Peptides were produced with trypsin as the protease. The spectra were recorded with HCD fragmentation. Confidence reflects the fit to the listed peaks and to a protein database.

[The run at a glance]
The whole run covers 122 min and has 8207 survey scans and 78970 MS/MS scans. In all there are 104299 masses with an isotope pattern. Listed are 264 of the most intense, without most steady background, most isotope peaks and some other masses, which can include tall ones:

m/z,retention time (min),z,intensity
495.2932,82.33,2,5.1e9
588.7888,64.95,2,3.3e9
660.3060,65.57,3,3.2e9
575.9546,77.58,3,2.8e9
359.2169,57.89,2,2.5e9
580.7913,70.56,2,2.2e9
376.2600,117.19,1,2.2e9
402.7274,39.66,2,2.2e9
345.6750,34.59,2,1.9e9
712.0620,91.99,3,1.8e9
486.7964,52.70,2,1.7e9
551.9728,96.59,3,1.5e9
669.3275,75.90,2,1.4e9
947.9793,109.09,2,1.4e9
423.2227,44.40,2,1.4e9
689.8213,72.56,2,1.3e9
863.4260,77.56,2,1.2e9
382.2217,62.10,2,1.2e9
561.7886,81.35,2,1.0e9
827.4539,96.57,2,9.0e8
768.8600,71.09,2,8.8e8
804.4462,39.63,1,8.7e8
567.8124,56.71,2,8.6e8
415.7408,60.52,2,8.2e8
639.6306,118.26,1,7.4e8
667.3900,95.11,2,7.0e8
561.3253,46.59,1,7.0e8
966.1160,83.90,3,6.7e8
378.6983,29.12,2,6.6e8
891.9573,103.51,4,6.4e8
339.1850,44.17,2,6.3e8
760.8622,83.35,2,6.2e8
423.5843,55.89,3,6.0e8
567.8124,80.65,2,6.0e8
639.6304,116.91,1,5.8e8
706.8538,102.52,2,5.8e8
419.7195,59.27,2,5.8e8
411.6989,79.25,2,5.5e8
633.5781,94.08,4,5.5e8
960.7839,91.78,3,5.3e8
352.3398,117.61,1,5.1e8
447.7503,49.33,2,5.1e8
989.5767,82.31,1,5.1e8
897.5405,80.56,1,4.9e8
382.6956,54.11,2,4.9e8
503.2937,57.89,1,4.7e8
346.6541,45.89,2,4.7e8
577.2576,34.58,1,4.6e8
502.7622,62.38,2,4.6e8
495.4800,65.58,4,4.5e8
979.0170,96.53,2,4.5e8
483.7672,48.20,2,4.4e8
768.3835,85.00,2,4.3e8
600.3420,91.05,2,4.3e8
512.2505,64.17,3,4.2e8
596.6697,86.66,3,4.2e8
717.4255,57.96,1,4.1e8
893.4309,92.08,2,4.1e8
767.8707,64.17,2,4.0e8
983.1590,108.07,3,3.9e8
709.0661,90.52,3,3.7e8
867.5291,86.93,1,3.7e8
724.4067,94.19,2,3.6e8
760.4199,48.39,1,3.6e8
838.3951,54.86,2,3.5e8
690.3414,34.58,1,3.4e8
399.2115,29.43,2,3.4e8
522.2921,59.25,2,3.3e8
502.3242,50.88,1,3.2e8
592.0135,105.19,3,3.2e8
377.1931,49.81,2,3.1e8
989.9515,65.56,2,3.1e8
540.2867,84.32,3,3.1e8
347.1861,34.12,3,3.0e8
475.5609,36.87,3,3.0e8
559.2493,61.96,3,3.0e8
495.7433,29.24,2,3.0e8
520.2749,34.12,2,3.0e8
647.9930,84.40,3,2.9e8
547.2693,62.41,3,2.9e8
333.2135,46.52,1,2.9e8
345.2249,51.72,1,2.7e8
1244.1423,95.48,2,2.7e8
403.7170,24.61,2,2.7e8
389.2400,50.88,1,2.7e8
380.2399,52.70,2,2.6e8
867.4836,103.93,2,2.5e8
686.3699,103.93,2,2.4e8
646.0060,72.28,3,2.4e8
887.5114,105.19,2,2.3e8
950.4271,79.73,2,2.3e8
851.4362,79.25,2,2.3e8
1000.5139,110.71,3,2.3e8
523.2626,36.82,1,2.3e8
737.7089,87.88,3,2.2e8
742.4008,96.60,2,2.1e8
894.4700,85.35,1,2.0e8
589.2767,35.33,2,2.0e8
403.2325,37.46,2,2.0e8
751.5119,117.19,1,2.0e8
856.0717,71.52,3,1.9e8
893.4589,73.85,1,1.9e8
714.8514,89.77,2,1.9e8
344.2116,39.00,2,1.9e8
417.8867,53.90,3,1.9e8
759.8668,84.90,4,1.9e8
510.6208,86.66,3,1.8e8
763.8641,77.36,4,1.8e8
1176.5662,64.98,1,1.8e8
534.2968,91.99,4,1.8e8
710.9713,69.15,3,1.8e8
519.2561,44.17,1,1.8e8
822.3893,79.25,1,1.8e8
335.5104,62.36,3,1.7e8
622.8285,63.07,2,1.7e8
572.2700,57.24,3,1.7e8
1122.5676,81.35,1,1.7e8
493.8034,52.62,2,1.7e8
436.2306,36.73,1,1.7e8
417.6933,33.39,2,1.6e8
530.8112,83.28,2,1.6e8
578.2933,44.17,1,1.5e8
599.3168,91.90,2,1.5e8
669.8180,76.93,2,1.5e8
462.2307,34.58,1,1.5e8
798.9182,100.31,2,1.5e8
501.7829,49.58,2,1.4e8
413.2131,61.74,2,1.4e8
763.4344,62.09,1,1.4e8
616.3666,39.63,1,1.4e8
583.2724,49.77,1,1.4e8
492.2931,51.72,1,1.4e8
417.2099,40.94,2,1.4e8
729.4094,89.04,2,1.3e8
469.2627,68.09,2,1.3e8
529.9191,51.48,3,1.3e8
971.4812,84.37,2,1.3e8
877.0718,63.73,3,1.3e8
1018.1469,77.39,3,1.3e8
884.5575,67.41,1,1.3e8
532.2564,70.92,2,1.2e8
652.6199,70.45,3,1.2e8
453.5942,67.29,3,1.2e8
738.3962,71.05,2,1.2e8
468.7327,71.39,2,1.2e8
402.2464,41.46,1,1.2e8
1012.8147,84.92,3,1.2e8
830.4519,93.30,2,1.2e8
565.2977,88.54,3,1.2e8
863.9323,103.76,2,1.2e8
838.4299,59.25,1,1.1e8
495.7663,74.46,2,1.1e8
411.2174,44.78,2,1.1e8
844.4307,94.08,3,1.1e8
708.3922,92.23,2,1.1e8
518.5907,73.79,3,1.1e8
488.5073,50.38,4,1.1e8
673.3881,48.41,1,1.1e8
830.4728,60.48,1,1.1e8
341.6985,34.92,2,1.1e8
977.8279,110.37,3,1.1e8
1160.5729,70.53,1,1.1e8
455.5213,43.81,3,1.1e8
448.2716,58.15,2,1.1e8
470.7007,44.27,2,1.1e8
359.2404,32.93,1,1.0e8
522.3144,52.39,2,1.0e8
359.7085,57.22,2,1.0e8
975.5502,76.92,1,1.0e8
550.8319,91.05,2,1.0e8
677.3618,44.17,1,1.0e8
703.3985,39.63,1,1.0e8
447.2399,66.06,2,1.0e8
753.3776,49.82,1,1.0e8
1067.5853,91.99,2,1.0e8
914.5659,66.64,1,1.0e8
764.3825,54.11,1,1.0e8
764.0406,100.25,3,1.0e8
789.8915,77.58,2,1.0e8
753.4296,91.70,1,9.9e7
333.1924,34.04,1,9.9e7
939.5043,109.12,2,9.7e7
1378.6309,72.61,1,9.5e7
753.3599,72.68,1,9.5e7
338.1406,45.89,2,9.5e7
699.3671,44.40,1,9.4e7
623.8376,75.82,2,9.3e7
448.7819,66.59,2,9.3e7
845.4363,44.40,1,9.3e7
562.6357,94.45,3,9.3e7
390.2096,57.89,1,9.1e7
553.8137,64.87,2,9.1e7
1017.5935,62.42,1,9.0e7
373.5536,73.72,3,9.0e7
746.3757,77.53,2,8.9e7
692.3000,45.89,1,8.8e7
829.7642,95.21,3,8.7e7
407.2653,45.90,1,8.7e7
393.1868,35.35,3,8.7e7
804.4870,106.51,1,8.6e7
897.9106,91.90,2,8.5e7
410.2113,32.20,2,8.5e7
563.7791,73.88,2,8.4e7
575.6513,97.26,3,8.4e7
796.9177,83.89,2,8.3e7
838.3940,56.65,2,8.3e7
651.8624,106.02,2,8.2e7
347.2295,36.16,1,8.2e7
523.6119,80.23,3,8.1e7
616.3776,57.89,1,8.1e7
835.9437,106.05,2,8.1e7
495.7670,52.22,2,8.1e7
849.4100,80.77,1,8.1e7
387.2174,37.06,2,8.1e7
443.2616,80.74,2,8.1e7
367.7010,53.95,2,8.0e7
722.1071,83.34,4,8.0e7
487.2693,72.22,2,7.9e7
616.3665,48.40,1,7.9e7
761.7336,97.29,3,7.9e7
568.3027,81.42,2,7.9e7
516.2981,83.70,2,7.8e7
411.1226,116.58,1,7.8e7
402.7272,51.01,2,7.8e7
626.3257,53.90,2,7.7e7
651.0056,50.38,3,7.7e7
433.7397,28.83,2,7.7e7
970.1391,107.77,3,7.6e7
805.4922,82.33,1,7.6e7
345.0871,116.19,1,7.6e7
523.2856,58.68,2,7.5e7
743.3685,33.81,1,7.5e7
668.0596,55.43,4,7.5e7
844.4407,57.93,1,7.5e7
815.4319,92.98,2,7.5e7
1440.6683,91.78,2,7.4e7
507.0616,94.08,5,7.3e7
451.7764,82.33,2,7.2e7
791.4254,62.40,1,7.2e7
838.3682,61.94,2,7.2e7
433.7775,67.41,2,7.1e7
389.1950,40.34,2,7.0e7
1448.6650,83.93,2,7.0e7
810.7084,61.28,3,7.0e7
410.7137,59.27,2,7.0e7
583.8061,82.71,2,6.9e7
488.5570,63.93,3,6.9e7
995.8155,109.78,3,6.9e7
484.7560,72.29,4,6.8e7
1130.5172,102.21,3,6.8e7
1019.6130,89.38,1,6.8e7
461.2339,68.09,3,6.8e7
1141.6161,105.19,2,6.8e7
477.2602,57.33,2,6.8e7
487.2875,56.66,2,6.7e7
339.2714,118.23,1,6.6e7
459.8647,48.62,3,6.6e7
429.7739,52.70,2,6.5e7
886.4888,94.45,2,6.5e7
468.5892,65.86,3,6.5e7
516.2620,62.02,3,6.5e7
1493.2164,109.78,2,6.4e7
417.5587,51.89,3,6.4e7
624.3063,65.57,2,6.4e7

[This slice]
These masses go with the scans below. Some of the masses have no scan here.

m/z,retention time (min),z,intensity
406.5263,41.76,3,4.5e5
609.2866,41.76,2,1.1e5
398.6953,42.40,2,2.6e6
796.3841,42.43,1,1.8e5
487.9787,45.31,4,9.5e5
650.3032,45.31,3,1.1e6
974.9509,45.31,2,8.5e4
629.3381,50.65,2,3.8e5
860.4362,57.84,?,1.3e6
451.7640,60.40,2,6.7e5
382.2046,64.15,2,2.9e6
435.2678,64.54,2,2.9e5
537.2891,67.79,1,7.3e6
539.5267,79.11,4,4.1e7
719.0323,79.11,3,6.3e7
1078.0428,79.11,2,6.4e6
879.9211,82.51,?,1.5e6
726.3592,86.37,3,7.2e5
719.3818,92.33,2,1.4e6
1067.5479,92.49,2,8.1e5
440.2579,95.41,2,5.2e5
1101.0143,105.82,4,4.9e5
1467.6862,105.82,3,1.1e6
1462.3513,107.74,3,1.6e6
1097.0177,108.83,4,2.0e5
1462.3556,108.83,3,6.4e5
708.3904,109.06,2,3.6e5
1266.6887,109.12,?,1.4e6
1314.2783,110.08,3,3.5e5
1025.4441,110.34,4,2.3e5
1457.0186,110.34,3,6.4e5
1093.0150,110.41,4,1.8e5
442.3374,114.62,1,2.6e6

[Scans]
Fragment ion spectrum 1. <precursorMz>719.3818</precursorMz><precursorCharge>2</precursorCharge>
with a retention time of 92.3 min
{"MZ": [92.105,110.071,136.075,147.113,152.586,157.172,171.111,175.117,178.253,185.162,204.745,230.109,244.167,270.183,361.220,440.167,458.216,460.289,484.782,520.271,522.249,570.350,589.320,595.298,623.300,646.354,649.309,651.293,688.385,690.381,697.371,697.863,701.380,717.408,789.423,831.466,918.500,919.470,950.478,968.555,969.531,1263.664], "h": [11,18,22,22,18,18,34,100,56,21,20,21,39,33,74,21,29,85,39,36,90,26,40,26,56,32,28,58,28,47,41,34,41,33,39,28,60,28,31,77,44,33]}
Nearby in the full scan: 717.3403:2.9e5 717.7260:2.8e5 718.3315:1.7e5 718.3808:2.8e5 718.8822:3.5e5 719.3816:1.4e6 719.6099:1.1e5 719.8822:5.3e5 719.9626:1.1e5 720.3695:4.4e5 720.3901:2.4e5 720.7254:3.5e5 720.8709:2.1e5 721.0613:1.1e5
Interpretation: GIVLDEVTEVSVR with a sodium ion in place of a proton (+21.982 Da); the site is not settled
Chance of being right: 90%
Matched peaks: b2 = 171.111 | y1 = 175.117 | b3 = 270.183 | y3 = 361.220 | y4 = 460.289 | b5 = 520.271 | y5 = 589.320 | b6 = 649.309 | y6 = 690.381 | y8 = 918.500 | b12 = 1263.664

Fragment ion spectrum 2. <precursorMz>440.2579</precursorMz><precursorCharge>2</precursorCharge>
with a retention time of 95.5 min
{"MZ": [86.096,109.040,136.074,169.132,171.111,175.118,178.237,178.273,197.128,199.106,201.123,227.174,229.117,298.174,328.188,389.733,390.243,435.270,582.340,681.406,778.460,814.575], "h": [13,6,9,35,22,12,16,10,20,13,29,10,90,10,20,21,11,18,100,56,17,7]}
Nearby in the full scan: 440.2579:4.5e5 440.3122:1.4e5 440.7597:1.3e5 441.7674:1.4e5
Interpretation: TPVFFLR
Chance of being right: 99%
Matched peaks: imm. L/I = 86.096 | internal PV-CO = 169.132 | a2 = 171.111 | y1 = 175.118 | internal PV = 197.128 | b2 = 199.106 | b3 = 298.174 | y6^2 = 389.733 | y3 = 435.270 | y4 = 582.340 | y5 = 681.406 | y6 = 778.460

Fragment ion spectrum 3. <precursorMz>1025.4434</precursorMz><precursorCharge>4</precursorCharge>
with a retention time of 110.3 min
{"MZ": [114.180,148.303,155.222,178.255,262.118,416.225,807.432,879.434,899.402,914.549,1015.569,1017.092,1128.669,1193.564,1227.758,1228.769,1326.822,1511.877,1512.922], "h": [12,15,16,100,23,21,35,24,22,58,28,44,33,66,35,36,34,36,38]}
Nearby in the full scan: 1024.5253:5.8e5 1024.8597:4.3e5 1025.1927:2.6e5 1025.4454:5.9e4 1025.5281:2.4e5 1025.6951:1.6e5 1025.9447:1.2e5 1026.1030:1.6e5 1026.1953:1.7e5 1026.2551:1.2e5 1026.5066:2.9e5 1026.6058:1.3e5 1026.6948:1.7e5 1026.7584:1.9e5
Interpretation: not identified

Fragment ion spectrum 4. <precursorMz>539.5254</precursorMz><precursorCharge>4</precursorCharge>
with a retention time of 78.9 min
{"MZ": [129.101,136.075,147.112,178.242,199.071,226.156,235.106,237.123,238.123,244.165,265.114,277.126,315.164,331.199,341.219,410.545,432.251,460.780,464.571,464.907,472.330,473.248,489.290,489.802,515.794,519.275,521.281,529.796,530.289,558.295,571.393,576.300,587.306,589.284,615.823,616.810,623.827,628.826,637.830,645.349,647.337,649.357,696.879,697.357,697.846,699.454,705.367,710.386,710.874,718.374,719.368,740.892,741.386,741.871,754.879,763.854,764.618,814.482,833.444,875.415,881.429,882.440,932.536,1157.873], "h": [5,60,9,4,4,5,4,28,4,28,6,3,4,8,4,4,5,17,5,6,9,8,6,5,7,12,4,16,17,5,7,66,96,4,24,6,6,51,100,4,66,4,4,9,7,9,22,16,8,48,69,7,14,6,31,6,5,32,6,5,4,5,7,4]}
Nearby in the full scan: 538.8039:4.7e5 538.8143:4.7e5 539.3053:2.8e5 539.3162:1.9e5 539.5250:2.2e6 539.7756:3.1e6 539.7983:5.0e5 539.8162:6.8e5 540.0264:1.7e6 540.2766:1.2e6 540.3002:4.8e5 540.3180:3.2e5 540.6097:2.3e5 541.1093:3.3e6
Interpretation: GRREEIFGLDTYAAGSTSPK
Chance of being right: 99%
Matched peaks: y1-H2O = 129.101 | imm. Y = 136.075 | y1 = 147.112 | y2-H2O = 226.156 | internal YA = 235.106 | y2 = 244.165 | y7-H2O^2 = 315.164 | y3 = 331.199 | y4 = 432.251 | b8^2 = 473.248 | y5 = 519.275 | b9-NH3^2 = 521.281 | b9^2 = 529.796 | y6-H2O = 558.295 | y6 = 576.300 | b10^2 = 587.306 | b11-H2O^2 = 628.826 | b11^2 = 637.830 | y7 = 647.337 | y8 = 718.374 | b12^2 = 719.368 | b6 = 741.386 | b13^2 = 754.879 | y9 = 881.429

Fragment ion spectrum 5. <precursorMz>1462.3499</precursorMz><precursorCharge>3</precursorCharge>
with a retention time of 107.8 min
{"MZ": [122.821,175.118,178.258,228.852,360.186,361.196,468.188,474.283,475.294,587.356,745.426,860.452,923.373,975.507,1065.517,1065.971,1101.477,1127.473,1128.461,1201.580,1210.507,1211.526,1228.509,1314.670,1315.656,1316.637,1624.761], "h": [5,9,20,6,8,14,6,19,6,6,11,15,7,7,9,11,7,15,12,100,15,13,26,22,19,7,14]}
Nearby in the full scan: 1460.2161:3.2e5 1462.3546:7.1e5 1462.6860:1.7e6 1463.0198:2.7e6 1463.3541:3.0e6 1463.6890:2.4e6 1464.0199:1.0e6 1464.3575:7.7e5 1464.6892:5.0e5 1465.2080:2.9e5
Interpretation: ETVHESNSGWTPVYVTDNLATMSIQYM(+15.99)LPEDDSAIIWR
Chance of being right: 85%
Matched peaks: y1 = 175.118 | y2 = 361.196 | y3 = 474.283 | y4 = 587.356 | y6 = 745.426 | y7 = 860.452 | b9-H2O = 923.373 | y8 = 975.507 | b10 = 1127.473 | y10 = 1201.580 | b11-H2O = 1210.507 | b11 = 1228.509 | y11 = 1314.670 | y13 = 1624.761

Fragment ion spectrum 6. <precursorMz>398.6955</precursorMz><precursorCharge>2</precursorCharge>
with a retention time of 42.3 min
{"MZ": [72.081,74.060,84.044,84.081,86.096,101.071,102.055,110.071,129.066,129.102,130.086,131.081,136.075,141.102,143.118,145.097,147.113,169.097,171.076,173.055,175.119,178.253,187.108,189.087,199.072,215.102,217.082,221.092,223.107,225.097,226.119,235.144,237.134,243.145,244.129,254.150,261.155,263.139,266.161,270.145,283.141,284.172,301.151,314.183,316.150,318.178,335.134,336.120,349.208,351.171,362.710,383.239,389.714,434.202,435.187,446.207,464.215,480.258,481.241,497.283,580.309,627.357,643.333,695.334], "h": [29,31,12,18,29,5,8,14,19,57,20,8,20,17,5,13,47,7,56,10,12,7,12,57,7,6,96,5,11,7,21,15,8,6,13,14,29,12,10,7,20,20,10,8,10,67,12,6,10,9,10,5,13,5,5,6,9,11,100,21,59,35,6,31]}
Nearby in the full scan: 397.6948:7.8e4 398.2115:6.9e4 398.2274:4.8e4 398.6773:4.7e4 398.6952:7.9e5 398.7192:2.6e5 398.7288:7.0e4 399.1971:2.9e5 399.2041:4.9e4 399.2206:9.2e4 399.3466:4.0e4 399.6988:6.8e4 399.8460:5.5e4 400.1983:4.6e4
Interpretation: TDVYGNK
Chance of being right: 99%
Matched peaks: imm. V = 72.081 | a1 = 74.060 | imm. K-NH3 = 84.081 | y1-H2O = 129.102 | y1-NH3 = 130.086 | imm. Y = 136.075 | y1 = 147.113 | internal DV-CO = 187.108 | a2 = 189.087 | b2-H2O = 199.072 | internal DV = 215.102 | b2 = 217.082 | internal YG = 221.092 | internal VY-CO = 235.144 | y2-H2O = 243.145 | y2-NH3 = 244.129 | y2 = 261.155 | internal VY = 263.139 | y3-NH3 = 301.151 | b3 = 316.150 | y3 = 318.178 | internal YGN = 335.134 | internal VYGN = 434.202 | internal DVYG = 435.187 | y4-NH3 = 464.215 | y4 = 481.241 | y5 = 580.309 | y6 = 695.334

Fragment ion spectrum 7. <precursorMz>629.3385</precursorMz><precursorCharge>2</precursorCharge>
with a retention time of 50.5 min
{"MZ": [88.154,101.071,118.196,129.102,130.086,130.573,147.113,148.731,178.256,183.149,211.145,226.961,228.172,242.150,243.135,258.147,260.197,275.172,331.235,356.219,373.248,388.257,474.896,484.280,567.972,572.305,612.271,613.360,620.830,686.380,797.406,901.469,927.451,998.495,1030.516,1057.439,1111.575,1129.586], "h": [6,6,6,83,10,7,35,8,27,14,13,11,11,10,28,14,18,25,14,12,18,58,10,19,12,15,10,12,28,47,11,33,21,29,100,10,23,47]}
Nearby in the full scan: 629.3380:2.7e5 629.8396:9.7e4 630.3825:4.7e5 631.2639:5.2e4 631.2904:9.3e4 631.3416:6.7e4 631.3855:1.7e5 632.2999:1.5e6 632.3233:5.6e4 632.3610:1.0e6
Interpretation: KVESQPEEALK
Chance of being right: 99%
Matched peaks: imm. Q = 101.071 | y1-H2O = 129.102 | y1-NH3 = 130.086 | y1 = 147.113 | b2-NH3 = 211.145 | b2 = 228.172 | y2 = 260.197 | y3 = 331.235 | b5 = 572.305 | precursor-NH3^2 = 620.830 | y6 = 686.380 | y7-NH3 = 797.406 | y8 = 901.469 | b8 = 927.451 | b9 = 998.495 | y9 = 1030.516 | b10 = 1111.575 | y10 = 1129.586

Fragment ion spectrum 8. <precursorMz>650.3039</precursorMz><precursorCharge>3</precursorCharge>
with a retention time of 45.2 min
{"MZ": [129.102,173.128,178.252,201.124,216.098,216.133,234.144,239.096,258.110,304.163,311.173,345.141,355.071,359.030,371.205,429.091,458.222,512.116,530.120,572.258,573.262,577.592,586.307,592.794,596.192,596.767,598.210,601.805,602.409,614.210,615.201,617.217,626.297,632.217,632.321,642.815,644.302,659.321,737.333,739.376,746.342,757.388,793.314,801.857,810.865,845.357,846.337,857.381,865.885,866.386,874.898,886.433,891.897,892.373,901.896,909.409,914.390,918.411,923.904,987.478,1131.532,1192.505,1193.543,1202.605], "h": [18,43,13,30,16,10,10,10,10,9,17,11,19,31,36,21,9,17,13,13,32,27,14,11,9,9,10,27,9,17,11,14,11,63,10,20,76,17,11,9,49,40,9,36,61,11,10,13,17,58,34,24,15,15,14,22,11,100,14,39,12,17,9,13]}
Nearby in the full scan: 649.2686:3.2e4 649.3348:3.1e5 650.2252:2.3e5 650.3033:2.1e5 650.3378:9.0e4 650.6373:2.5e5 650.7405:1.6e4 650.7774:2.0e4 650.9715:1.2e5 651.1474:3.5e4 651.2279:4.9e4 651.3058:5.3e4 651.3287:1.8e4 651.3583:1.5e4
Interpretation: LSQEC[+71.0371]DSKTEIASDHSK
Chance of being right: 90%
Matched peaks: y1-H2O = 129.102 | a2 = 173.128 | b2 = 201.124 | internal SQ = 216.098 | y2-H2O = 216.133 | y2 = 234.144 | internal QE = 258.110 | b3-H2O = 311.173 | internal SQE = 345.141 | y3 = 371.205 | b4 = 458.222 | y5 = 573.262 | y11-H2O^2 = 592.794 | b10^2 = 596.767 | y11^2 = 601.805 | y6-H2O = 626.297 | y6 = 644.302 | y12^2 = 659.321 | y13-H2O^2 = 737.333 | y7-H2O = 739.376 | y13^2 = 746.342 | y7 = 757.388 | y14-H2O^2 = 801.857 | y14^2 = 810.865 | y15-H2O^2 = 865.885 | y15-NH3^2 = 866.386 | y15^2 = 874.898 | y8 = 886.433 | b16^2 = 901.896 | y16-H2O^2 = 909.409 | y16^2 = 918.411 | y9 = 987.478 | b10 = 1192.505 | y11 = 1202.605

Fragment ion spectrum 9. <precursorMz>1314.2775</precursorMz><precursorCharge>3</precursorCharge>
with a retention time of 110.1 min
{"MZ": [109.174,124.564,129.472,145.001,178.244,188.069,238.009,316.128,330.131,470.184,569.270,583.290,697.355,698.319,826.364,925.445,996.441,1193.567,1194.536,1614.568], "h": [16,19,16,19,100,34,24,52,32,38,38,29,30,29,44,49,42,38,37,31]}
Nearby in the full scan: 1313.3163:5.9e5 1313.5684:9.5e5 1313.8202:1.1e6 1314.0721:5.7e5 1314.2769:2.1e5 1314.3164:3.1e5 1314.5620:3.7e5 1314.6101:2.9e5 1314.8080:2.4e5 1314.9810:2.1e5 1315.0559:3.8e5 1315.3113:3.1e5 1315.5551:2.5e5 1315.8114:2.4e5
Interpretation: unknown

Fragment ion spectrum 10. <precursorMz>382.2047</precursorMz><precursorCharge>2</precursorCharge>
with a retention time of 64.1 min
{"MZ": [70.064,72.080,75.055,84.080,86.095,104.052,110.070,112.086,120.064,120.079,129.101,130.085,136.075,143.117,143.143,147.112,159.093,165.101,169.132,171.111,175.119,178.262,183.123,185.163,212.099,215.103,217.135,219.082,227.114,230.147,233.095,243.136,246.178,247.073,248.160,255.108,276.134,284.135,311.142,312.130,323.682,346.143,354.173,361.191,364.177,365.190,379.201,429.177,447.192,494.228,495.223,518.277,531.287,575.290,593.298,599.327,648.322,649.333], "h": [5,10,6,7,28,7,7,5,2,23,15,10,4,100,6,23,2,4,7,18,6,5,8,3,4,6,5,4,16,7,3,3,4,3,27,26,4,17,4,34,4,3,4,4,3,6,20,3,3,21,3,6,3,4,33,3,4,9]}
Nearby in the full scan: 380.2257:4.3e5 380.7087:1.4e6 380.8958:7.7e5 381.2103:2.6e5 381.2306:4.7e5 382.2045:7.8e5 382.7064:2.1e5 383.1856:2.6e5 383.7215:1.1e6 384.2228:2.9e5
Interpretation: GIVDMTK
Chance of being right: 95%
Matched peaks: imm. V = 72.080 | imm. K-NH3 = 84.080 | imm. L/I = 86.095 | imm. M = 104.052 | y1-H2O = 129.101 | y1-NH3 = 130.085 | a2 = 143.117 | y1 = 147.112 | b2 = 171.111 | internal VD = 215.103 | y2-H2O = 230.147 | internal MT = 233.095 | internal DM = 247.073 | y2 = 248.160 | internal VDM = 346.143 | y3-H2O = 361.191 | y3 = 379.201 | internal VDMT = 447.192 | y4 = 494.228 | y5-H2O = 575.290 | y5 = 593.298

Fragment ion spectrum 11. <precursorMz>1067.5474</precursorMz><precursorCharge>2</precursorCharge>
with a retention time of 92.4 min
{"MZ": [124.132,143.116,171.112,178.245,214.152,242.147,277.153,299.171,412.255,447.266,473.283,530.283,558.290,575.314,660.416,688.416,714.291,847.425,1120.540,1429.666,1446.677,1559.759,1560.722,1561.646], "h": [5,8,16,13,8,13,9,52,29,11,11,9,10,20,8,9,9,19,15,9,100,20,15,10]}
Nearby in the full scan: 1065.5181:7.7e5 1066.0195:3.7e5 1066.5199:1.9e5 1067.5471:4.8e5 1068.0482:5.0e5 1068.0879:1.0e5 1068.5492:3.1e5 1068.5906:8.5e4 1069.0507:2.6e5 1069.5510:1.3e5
Interpretation: GIQIYIPTQC[+71.0371]VNQSELEK
Chance of being right: 90%
Matched peaks: a2 = 143.116 | b2 = 171.112 | internal IY = 277.153 | b3 = 299.171 | b4 = 412.255 | b5-NH3 = 558.290 | b5 = 575.314 | b6 = 688.416 | y7 = 847.425 | y9 = 1120.540 | y12-NH3 = 1429.666 | y12 = 1446.677 | y13 = 1559.759

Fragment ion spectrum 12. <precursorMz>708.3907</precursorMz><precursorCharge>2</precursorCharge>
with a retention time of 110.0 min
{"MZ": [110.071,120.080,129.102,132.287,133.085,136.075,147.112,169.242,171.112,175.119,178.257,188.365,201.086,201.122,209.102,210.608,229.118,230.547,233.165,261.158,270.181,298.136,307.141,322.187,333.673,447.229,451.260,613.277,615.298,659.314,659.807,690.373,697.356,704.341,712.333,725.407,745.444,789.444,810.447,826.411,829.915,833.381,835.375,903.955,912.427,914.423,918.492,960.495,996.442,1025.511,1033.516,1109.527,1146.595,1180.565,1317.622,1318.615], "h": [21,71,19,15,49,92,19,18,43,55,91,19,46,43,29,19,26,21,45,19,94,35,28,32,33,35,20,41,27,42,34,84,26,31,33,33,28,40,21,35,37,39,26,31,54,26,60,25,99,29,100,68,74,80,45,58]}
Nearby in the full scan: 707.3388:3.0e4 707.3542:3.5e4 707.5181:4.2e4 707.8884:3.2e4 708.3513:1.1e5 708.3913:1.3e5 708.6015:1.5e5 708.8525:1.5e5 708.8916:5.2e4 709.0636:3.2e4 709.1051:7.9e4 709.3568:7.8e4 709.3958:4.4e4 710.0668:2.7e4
Against scan 1, this peptide measures about 21.98 Da lighter. Shared peaks include scan 1's b2, b3, y1, y6 and y8.
Interpretation: GIVLDEVTEVSVR
Chance of being right: 99%
Matched peaks: b2 = 171.112 | y1 = 175.119 | b3 = 270.181 | y6 = 690.373 | y7 = 789.444 | y8 = 918.492 | y9 = 1033.516 | y10 = 1146.595
Likely also present: HLNM(+15.99)TVAELFLDIHAIYEEQQGSR/4 at m/z 708.35, with y4 = 447.229 | b5 = 613.277 | b8 = 912.427 | y8 = 996.442 | b9 = 1025.511 | y9 = 1109.527 | y11 = 1317.622

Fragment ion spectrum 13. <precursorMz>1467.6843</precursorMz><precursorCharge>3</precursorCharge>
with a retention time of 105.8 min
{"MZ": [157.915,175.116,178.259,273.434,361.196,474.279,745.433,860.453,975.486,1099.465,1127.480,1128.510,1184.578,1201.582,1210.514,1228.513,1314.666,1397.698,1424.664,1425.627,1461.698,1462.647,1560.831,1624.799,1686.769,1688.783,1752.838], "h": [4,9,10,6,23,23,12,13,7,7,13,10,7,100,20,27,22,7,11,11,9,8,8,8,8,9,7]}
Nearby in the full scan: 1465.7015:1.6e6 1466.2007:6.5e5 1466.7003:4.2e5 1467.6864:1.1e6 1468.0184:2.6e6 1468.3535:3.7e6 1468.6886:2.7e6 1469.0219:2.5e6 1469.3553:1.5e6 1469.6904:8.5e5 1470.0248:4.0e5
Compared with scan 5, this peptide measures about 16.00 Da heavier. Recurring here: scan 5's y1, y2, y3, y6, y7, y8, y10 and y11.
Interpretation: ETVHESNSGWTPVYVTDNLATM(+15.99)SIQYM(+15.99)LPEDDSAIIWR
Chance of being right: 90%
Matched peaks: y1 = 175.116 | y2 = 361.196 | y3 = 474.279 | y6 = 745.433 | y7 = 860.453 | y8 = 975.486 | b10 = 1127.480 | y10 = 1201.582 | b11-H2O = 1210.514 | b11 = 1228.513 | y11 = 1314.666 | y12-CH4SO = 1397.698 | y37^3 = 1424.664 | y12 = 1461.698 | b15 = 1686.769 | y14 = 1752.838

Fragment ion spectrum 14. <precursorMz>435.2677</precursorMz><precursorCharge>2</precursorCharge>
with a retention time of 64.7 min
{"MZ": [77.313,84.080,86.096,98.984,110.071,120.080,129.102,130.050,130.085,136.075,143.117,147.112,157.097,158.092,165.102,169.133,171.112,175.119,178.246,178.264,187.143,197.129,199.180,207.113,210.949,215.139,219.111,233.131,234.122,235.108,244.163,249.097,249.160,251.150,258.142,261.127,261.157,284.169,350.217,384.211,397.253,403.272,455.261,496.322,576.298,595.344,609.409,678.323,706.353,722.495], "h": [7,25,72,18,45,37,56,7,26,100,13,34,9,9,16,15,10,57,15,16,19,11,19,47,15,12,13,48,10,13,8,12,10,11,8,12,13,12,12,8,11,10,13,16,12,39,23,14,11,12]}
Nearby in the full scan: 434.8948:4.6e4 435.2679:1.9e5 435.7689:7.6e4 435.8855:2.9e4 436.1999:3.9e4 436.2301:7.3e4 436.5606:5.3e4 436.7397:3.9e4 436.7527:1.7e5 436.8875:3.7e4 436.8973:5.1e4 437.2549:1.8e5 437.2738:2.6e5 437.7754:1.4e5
Interpretation: M(+15.99)LIVLHK
Chance of being right: 99%
Matched peaks: imm. K-NH3 = 84.080 | imm. L/I = 86.096 | imm. H = 110.071 | y1-H2O = 129.102 | y1-NH3 = 130.085 | y1 = 147.112 | b2-CH4SO = 197.129 | a2 = 233.131 | b2 = 261.127 | y2 = 284.169 | internal VLH = 350.217 | y3 = 397.253 | b4-H2O = 455.261 | y4 = 496.322 | y5 = 609.409 | y6 = 722.495

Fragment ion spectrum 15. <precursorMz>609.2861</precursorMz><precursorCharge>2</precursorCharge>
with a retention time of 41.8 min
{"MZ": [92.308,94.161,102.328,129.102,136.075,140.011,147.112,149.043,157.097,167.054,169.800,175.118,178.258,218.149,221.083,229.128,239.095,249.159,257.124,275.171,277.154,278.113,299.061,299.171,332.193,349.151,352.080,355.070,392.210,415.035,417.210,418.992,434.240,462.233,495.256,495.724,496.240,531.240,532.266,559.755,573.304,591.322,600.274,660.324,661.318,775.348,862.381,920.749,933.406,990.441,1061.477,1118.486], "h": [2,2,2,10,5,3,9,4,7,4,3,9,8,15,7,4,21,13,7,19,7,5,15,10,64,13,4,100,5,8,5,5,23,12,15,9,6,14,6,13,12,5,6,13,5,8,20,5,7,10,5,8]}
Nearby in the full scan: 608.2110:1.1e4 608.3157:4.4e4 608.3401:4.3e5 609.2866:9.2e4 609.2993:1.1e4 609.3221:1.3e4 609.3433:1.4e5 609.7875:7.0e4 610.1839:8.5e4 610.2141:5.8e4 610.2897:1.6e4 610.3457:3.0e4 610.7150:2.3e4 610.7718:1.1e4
Interpretation: VGAGASDQGYHR
Chance of being right: 99%
Matched peaks: a2 = 129.102 | imm. Y = 136.075 | b2 = 157.097 | y1 = 175.118 | internal GAGA = 257.124 | internal QGY = 349.151 | y9^2 = 495.724 | y10^2 = 531.240 | y4 = 532.266 | y11^2 = 559.755 | precursor-H2O^2 = 600.274 | y5 = 660.324 | y6 = 775.348 | y7 = 862.381 | y8 = 933.406 | y9 = 990.441 | y10 = 1061.477 | y11 = 1118.486

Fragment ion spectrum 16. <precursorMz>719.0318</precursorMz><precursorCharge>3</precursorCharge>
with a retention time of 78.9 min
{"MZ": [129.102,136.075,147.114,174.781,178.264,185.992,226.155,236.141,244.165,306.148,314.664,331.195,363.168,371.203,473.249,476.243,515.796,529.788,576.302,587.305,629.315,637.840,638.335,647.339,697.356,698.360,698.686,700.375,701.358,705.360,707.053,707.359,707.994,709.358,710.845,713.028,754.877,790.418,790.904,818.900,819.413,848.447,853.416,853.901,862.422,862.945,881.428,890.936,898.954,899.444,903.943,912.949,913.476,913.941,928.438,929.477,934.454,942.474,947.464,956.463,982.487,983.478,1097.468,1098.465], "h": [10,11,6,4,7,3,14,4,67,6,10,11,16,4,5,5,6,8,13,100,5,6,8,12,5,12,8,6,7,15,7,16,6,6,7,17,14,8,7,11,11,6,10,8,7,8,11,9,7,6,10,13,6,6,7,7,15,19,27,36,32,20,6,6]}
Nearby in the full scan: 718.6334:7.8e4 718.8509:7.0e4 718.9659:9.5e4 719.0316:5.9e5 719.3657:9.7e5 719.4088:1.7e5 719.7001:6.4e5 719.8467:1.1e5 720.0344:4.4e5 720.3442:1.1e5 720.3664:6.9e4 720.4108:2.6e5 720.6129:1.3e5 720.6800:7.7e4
Same neutral mass as scan 4, in a different charge state and at about the same time. Recurring here: that scan's b11^2, b13^2, y1, y2, y3, y6, y7 and y9.
Interpretation: GRREEIFGLDTYAAGSTSPK
Chance of being right: 99%
Matched peaks: y1-H2O = 129.102 | imm. Y = 136.075 | y1 = 147.114 | y2-H2O = 226.155 | y2 = 244.165 | b5-NH3^2 = 306.148 | b5^2 = 314.664 | y3 = 331.195 | internal YAAG = 363.168 | b6^2 = 371.203 | b8^2 = 473.249 | b9^2 = 529.788 | y6 = 576.302 | b10^2 = 587.305 | y7-H2O = 629.315 | b11^2 = 637.840 | y7 = 647.339 | y8-H2O = 700.375 | y8-NH3 = 701.358 | b12-NH3^2 = 710.845 | precursor-H2O^3 = 713.028 | b13^2 = 754.877 | b15^2 = 818.900 | b16-H2O^2 = 853.416 | b16-NH3^2 = 853.901 | b16^2 = 862.422 | y9 = 881.428 | b17-H2O^2 = 903.943 | b17^2 = 912.949 | b18-H2O^2 = 947.464 | b18^2 = 956.463 | y10 = 982.487

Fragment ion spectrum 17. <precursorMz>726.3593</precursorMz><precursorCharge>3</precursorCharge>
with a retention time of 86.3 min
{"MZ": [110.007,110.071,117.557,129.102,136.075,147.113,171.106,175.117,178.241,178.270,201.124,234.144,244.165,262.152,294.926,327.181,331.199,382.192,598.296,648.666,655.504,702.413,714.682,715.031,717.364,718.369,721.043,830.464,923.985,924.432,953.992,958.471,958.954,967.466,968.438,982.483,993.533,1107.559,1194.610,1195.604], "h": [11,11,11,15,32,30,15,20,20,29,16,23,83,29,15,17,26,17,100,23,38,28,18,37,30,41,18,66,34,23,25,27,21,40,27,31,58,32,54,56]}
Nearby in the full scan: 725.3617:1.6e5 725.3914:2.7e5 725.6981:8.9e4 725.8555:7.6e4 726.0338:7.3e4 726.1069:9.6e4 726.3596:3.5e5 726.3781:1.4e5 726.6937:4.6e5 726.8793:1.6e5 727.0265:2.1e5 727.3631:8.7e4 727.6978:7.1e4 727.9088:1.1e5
Interpretation: GRREEIFGLDTYAAGSTSPK with a sodium ion in place of a proton (+21.982 Da) (unlocalised)
Chance of being right: 40%
Matched peaks: y1-H2O = 129.102 | imm. Y = 136.075 | y1 = 147.113 | y2 = 244.165 | y3 = 331.199 | b6^2 = 382.192 | b10^2 = 598.296 | y8 = 718.369 | b18-NH3^2 = 958.954 | b8 = 967.466 | y10 = 982.483 | b10 = 1195.604

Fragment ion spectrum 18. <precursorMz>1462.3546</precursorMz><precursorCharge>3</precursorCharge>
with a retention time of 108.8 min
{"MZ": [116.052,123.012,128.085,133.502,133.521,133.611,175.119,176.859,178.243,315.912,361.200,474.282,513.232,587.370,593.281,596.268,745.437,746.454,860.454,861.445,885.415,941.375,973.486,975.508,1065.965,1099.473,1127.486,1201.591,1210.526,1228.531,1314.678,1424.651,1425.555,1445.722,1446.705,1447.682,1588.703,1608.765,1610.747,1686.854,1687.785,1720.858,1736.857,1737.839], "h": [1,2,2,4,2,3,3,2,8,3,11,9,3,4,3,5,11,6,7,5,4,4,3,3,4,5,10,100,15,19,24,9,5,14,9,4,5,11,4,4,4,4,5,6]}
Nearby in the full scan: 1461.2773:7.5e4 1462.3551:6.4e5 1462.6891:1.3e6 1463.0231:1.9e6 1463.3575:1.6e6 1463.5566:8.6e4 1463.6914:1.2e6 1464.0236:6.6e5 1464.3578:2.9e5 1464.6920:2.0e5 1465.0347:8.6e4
The same precursor as scan 5. A modification may sit on another residue here, which would move the fragments between the two sites. Shared peaks include scan 5's y2, y3, y4, y6, y7, y8, y10 and y11.
Interpretation: ETVHESNSGWTPVYVTDNLATM(+15.99)SIQYMLPEDDSAIIWR
Chance of being right: 90%
Matched peaks: y1 = 175.119 | y2 = 361.200 | y3 = 474.282 | y4 = 587.370 | b5 = 596.268 | y6 = 745.437 | y7 = 860.454 | b16-H2O^2 = 885.415 | y8 = 975.508 | b10 = 1127.486 | y10 = 1201.591 | b11-H2O = 1210.526 | b11 = 1228.531 | y11 = 1314.678 | b13 = 1424.651 | y12 = 1445.722 | y13 = 1608.765 | y14 = 1736.857

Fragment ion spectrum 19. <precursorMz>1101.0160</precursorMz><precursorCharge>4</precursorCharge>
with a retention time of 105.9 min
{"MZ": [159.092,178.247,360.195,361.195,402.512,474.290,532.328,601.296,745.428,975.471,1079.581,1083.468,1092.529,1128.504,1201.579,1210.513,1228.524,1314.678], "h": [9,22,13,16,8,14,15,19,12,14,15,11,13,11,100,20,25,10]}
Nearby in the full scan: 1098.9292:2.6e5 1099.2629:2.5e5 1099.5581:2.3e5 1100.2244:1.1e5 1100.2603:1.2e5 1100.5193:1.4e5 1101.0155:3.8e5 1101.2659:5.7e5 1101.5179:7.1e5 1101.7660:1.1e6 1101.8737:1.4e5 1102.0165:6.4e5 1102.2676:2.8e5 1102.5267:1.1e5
Same neutral mass as scan 13, in a different charge state and at about the same time. Recurring here: that scan's b11, y2, y3, y6, y8, y10 and y11.
Interpretation: ETVHESNSGWTPVYVTDNLATM(+15.99)SIQYM(+15.99)LPEDDSAIIWR
Chance of being right: 60%
Matched peaks: imm. W = 159.092 | y2 = 361.195 | y3 = 474.290 | y10^2 = 601.296 | y6 = 745.428 | y8 = 975.471 | y10 = 1201.579 | b11-H2O = 1210.513 | b11 = 1228.524 | y11 = 1314.678

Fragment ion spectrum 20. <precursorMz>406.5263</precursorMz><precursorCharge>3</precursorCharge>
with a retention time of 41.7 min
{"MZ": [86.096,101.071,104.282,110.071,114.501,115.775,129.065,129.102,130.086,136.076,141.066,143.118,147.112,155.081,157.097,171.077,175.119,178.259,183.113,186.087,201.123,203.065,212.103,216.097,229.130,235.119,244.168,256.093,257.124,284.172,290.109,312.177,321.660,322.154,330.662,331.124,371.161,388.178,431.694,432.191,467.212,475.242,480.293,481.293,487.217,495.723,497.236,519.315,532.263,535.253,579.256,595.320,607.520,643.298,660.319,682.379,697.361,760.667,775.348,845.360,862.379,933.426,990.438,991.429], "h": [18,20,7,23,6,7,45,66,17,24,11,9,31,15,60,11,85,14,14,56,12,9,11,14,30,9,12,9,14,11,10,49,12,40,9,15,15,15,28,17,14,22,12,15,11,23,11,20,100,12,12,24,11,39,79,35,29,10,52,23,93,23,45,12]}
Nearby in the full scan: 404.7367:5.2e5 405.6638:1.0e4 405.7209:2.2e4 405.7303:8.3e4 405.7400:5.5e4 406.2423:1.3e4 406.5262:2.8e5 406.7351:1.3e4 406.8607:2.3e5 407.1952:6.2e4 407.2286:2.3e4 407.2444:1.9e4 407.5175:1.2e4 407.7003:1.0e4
Same neutral mass as scan 15, in a different charge state and at about the same time. Shared peaks include that scan's y1, y4, y5, y6, y7, y8, y9 and y9^2.
Interpretation: VGAGASDQGYHR
Chance of being right: 99%
Matched peaks: imm. Q = 101.071 | imm. H = 110.071 | internal GA = 129.065 | a2 = 129.102 | imm. Y = 136.076 | b2 = 157.097 | y1 = 175.119 | internal QG = 186.087 | internal SD = 203.065 | internal GAS = 216.097 | internal GAGA = 257.124 | y2 = 312.177 | y5-NH3^2 = 322.154 | y5^2 = 330.662 | internal SDQ = 331.124 | y6^2 = 388.178 | y7^2 = 431.694 | y8^2 = 467.212 | y3 = 475.242 | y9^2 = 495.723 | y4 = 532.263 | y5-NH3 = 643.298 | y5 = 660.319 | y6 = 775.348 | y7-NH3 = 845.360 | y7 = 862.379 | y8 = 933.426 | y9 = 990.438

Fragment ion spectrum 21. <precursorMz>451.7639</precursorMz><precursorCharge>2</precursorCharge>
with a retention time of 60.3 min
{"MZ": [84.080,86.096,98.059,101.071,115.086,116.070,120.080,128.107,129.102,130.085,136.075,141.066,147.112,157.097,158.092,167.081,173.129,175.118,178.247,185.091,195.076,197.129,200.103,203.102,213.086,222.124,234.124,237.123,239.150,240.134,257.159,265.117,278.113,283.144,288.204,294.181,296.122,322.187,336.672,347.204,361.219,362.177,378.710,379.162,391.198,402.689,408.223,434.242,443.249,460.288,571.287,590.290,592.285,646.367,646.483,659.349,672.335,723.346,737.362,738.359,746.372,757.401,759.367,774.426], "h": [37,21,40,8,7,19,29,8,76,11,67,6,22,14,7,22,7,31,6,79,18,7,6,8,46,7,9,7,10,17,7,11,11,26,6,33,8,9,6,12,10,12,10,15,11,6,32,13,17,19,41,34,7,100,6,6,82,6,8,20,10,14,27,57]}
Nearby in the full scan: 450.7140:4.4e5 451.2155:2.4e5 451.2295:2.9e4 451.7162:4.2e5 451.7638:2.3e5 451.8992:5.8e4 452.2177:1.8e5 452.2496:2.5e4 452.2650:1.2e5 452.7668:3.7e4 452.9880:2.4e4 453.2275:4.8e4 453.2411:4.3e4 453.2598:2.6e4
Interpretation: KQWLTAR
Chance of being right: 99%
Matched peaks: imm. K-NH3 = 84.080 | imm. L/I = 86.096 | imm. Q = 101.071 | y1-NH3 = 158.092 | y1 = 175.118 | b2-H2O = 239.150 | b2-NH3 = 240.134 | b2 = 257.159 | y3 = 347.204 | y6-H2O^2 = 378.710 | y4 = 460.288 | y5 = 646.367 | y6-NH3 = 757.401 | y6 = 774.426

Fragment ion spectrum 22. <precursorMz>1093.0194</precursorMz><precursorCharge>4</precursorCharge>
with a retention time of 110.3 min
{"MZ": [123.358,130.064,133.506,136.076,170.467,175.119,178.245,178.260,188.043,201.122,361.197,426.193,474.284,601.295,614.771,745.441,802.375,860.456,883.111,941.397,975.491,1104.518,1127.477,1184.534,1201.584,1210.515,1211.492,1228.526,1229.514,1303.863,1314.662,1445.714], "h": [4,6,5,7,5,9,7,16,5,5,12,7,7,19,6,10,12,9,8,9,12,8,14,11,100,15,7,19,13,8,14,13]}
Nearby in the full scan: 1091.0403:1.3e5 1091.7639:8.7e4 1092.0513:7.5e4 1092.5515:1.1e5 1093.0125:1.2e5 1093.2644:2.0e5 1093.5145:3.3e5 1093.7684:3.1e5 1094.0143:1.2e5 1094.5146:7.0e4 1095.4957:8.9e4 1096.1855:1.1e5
Against scan 5, the neutral mass is about 15.98 Da lighter. Shared peaks include that scan's y1, y2, y3, y6, y7, y8, y10 and y11.
Interpretation: ETVHESNSGWTPVYVTDNLATMSIQYMLPEDDSAIIWR
Chance of being right: 90%
Matched peaks: imm. Y = 136.076 | y1 = 175.119 | internal TV = 201.122 | y2 = 361.197 | y3 = 474.284 | y10^2 = 601.295 | b11^2 = 614.771 | y6 = 745.441 | y7 = 860.456 | b9 = 941.397 | y8 = 975.491 | y9 = 1104.518 | b10 = 1127.477 | y10 = 1201.584 | b11-H2O = 1210.515 | b11-NH3 = 1211.492 | b11 = 1228.526 | y11 = 1314.662 | y12 = 1445.714

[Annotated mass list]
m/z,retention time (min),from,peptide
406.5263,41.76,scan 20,VGAGASDQGYHR
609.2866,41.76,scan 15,VGAGASDQGYHR
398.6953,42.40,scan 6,TDVYGNK
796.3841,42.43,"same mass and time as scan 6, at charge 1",TDVYGNK
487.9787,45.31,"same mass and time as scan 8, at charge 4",LSQEC[+71.0371]DSKTEIASDHSK
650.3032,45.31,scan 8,LSQEC[+71.0371]DSKTEIASDHSK
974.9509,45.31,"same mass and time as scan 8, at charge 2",LSQEC[+71.0371]DSKTEIASDHSK
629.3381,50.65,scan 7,KVESQPEEALK
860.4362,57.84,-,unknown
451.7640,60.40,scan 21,KQWLTAR
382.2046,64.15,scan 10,GIVDMTK
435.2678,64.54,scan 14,M(+15.99)LIVLHK
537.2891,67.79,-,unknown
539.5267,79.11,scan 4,GRREEIFGLDTYAAGSTSPK
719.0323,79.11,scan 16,GRREEIFGLDTYAAGSTSPK
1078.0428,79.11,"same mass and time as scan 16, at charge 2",GRREEIFGLDTYAAGSTSPK
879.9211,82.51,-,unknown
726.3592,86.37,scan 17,GRREEIFGLDTYAAGSTSPK with a sodium ion in place of a proton (+21.982 Da) (unlocalised) (only a guess)
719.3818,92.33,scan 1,"GIVLDEVTEVSVR plus a sodium ion in place of a proton (+21.982 Da), site not determined"
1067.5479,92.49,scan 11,GIQIYIPTQC[+71.0371]VNQSELEK
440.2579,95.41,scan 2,TPVFFLR
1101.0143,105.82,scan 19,ETVHESNSGWTPVYVTDNLATM(+15.99)SIQYM(+15.99)LPEDDSAIIWR (uncertain)
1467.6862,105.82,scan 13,ETVHESNSGWTPVYVTDNLATM(+15.99)SIQYM(+15.99)LPEDDSAIIWR
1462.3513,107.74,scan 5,ETVHESNSGWTPVYVTDNLATMSIQYM(+15.99)LPEDDSAIIWR
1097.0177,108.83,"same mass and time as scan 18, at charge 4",ETVHESNSGWTPVYVTDNLATM(+15.99)SIQYMLPEDDSAIIWR
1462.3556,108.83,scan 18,ETVHESNSGWTPVYVTDNLATM(+15.99)SIQYMLPEDDSAIIWR
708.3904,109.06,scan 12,GIVLDEVTEVSVR
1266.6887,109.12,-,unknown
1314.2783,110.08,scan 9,unknown
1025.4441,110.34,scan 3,unknown
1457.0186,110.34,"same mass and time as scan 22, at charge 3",ETVHESNSGWTPVYVTDNLATMSIQYMLPEDDSAIIWR
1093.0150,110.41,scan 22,ETVHESNSGWTPVYVTDNLATMSIQYMLPEDDSAIIWR
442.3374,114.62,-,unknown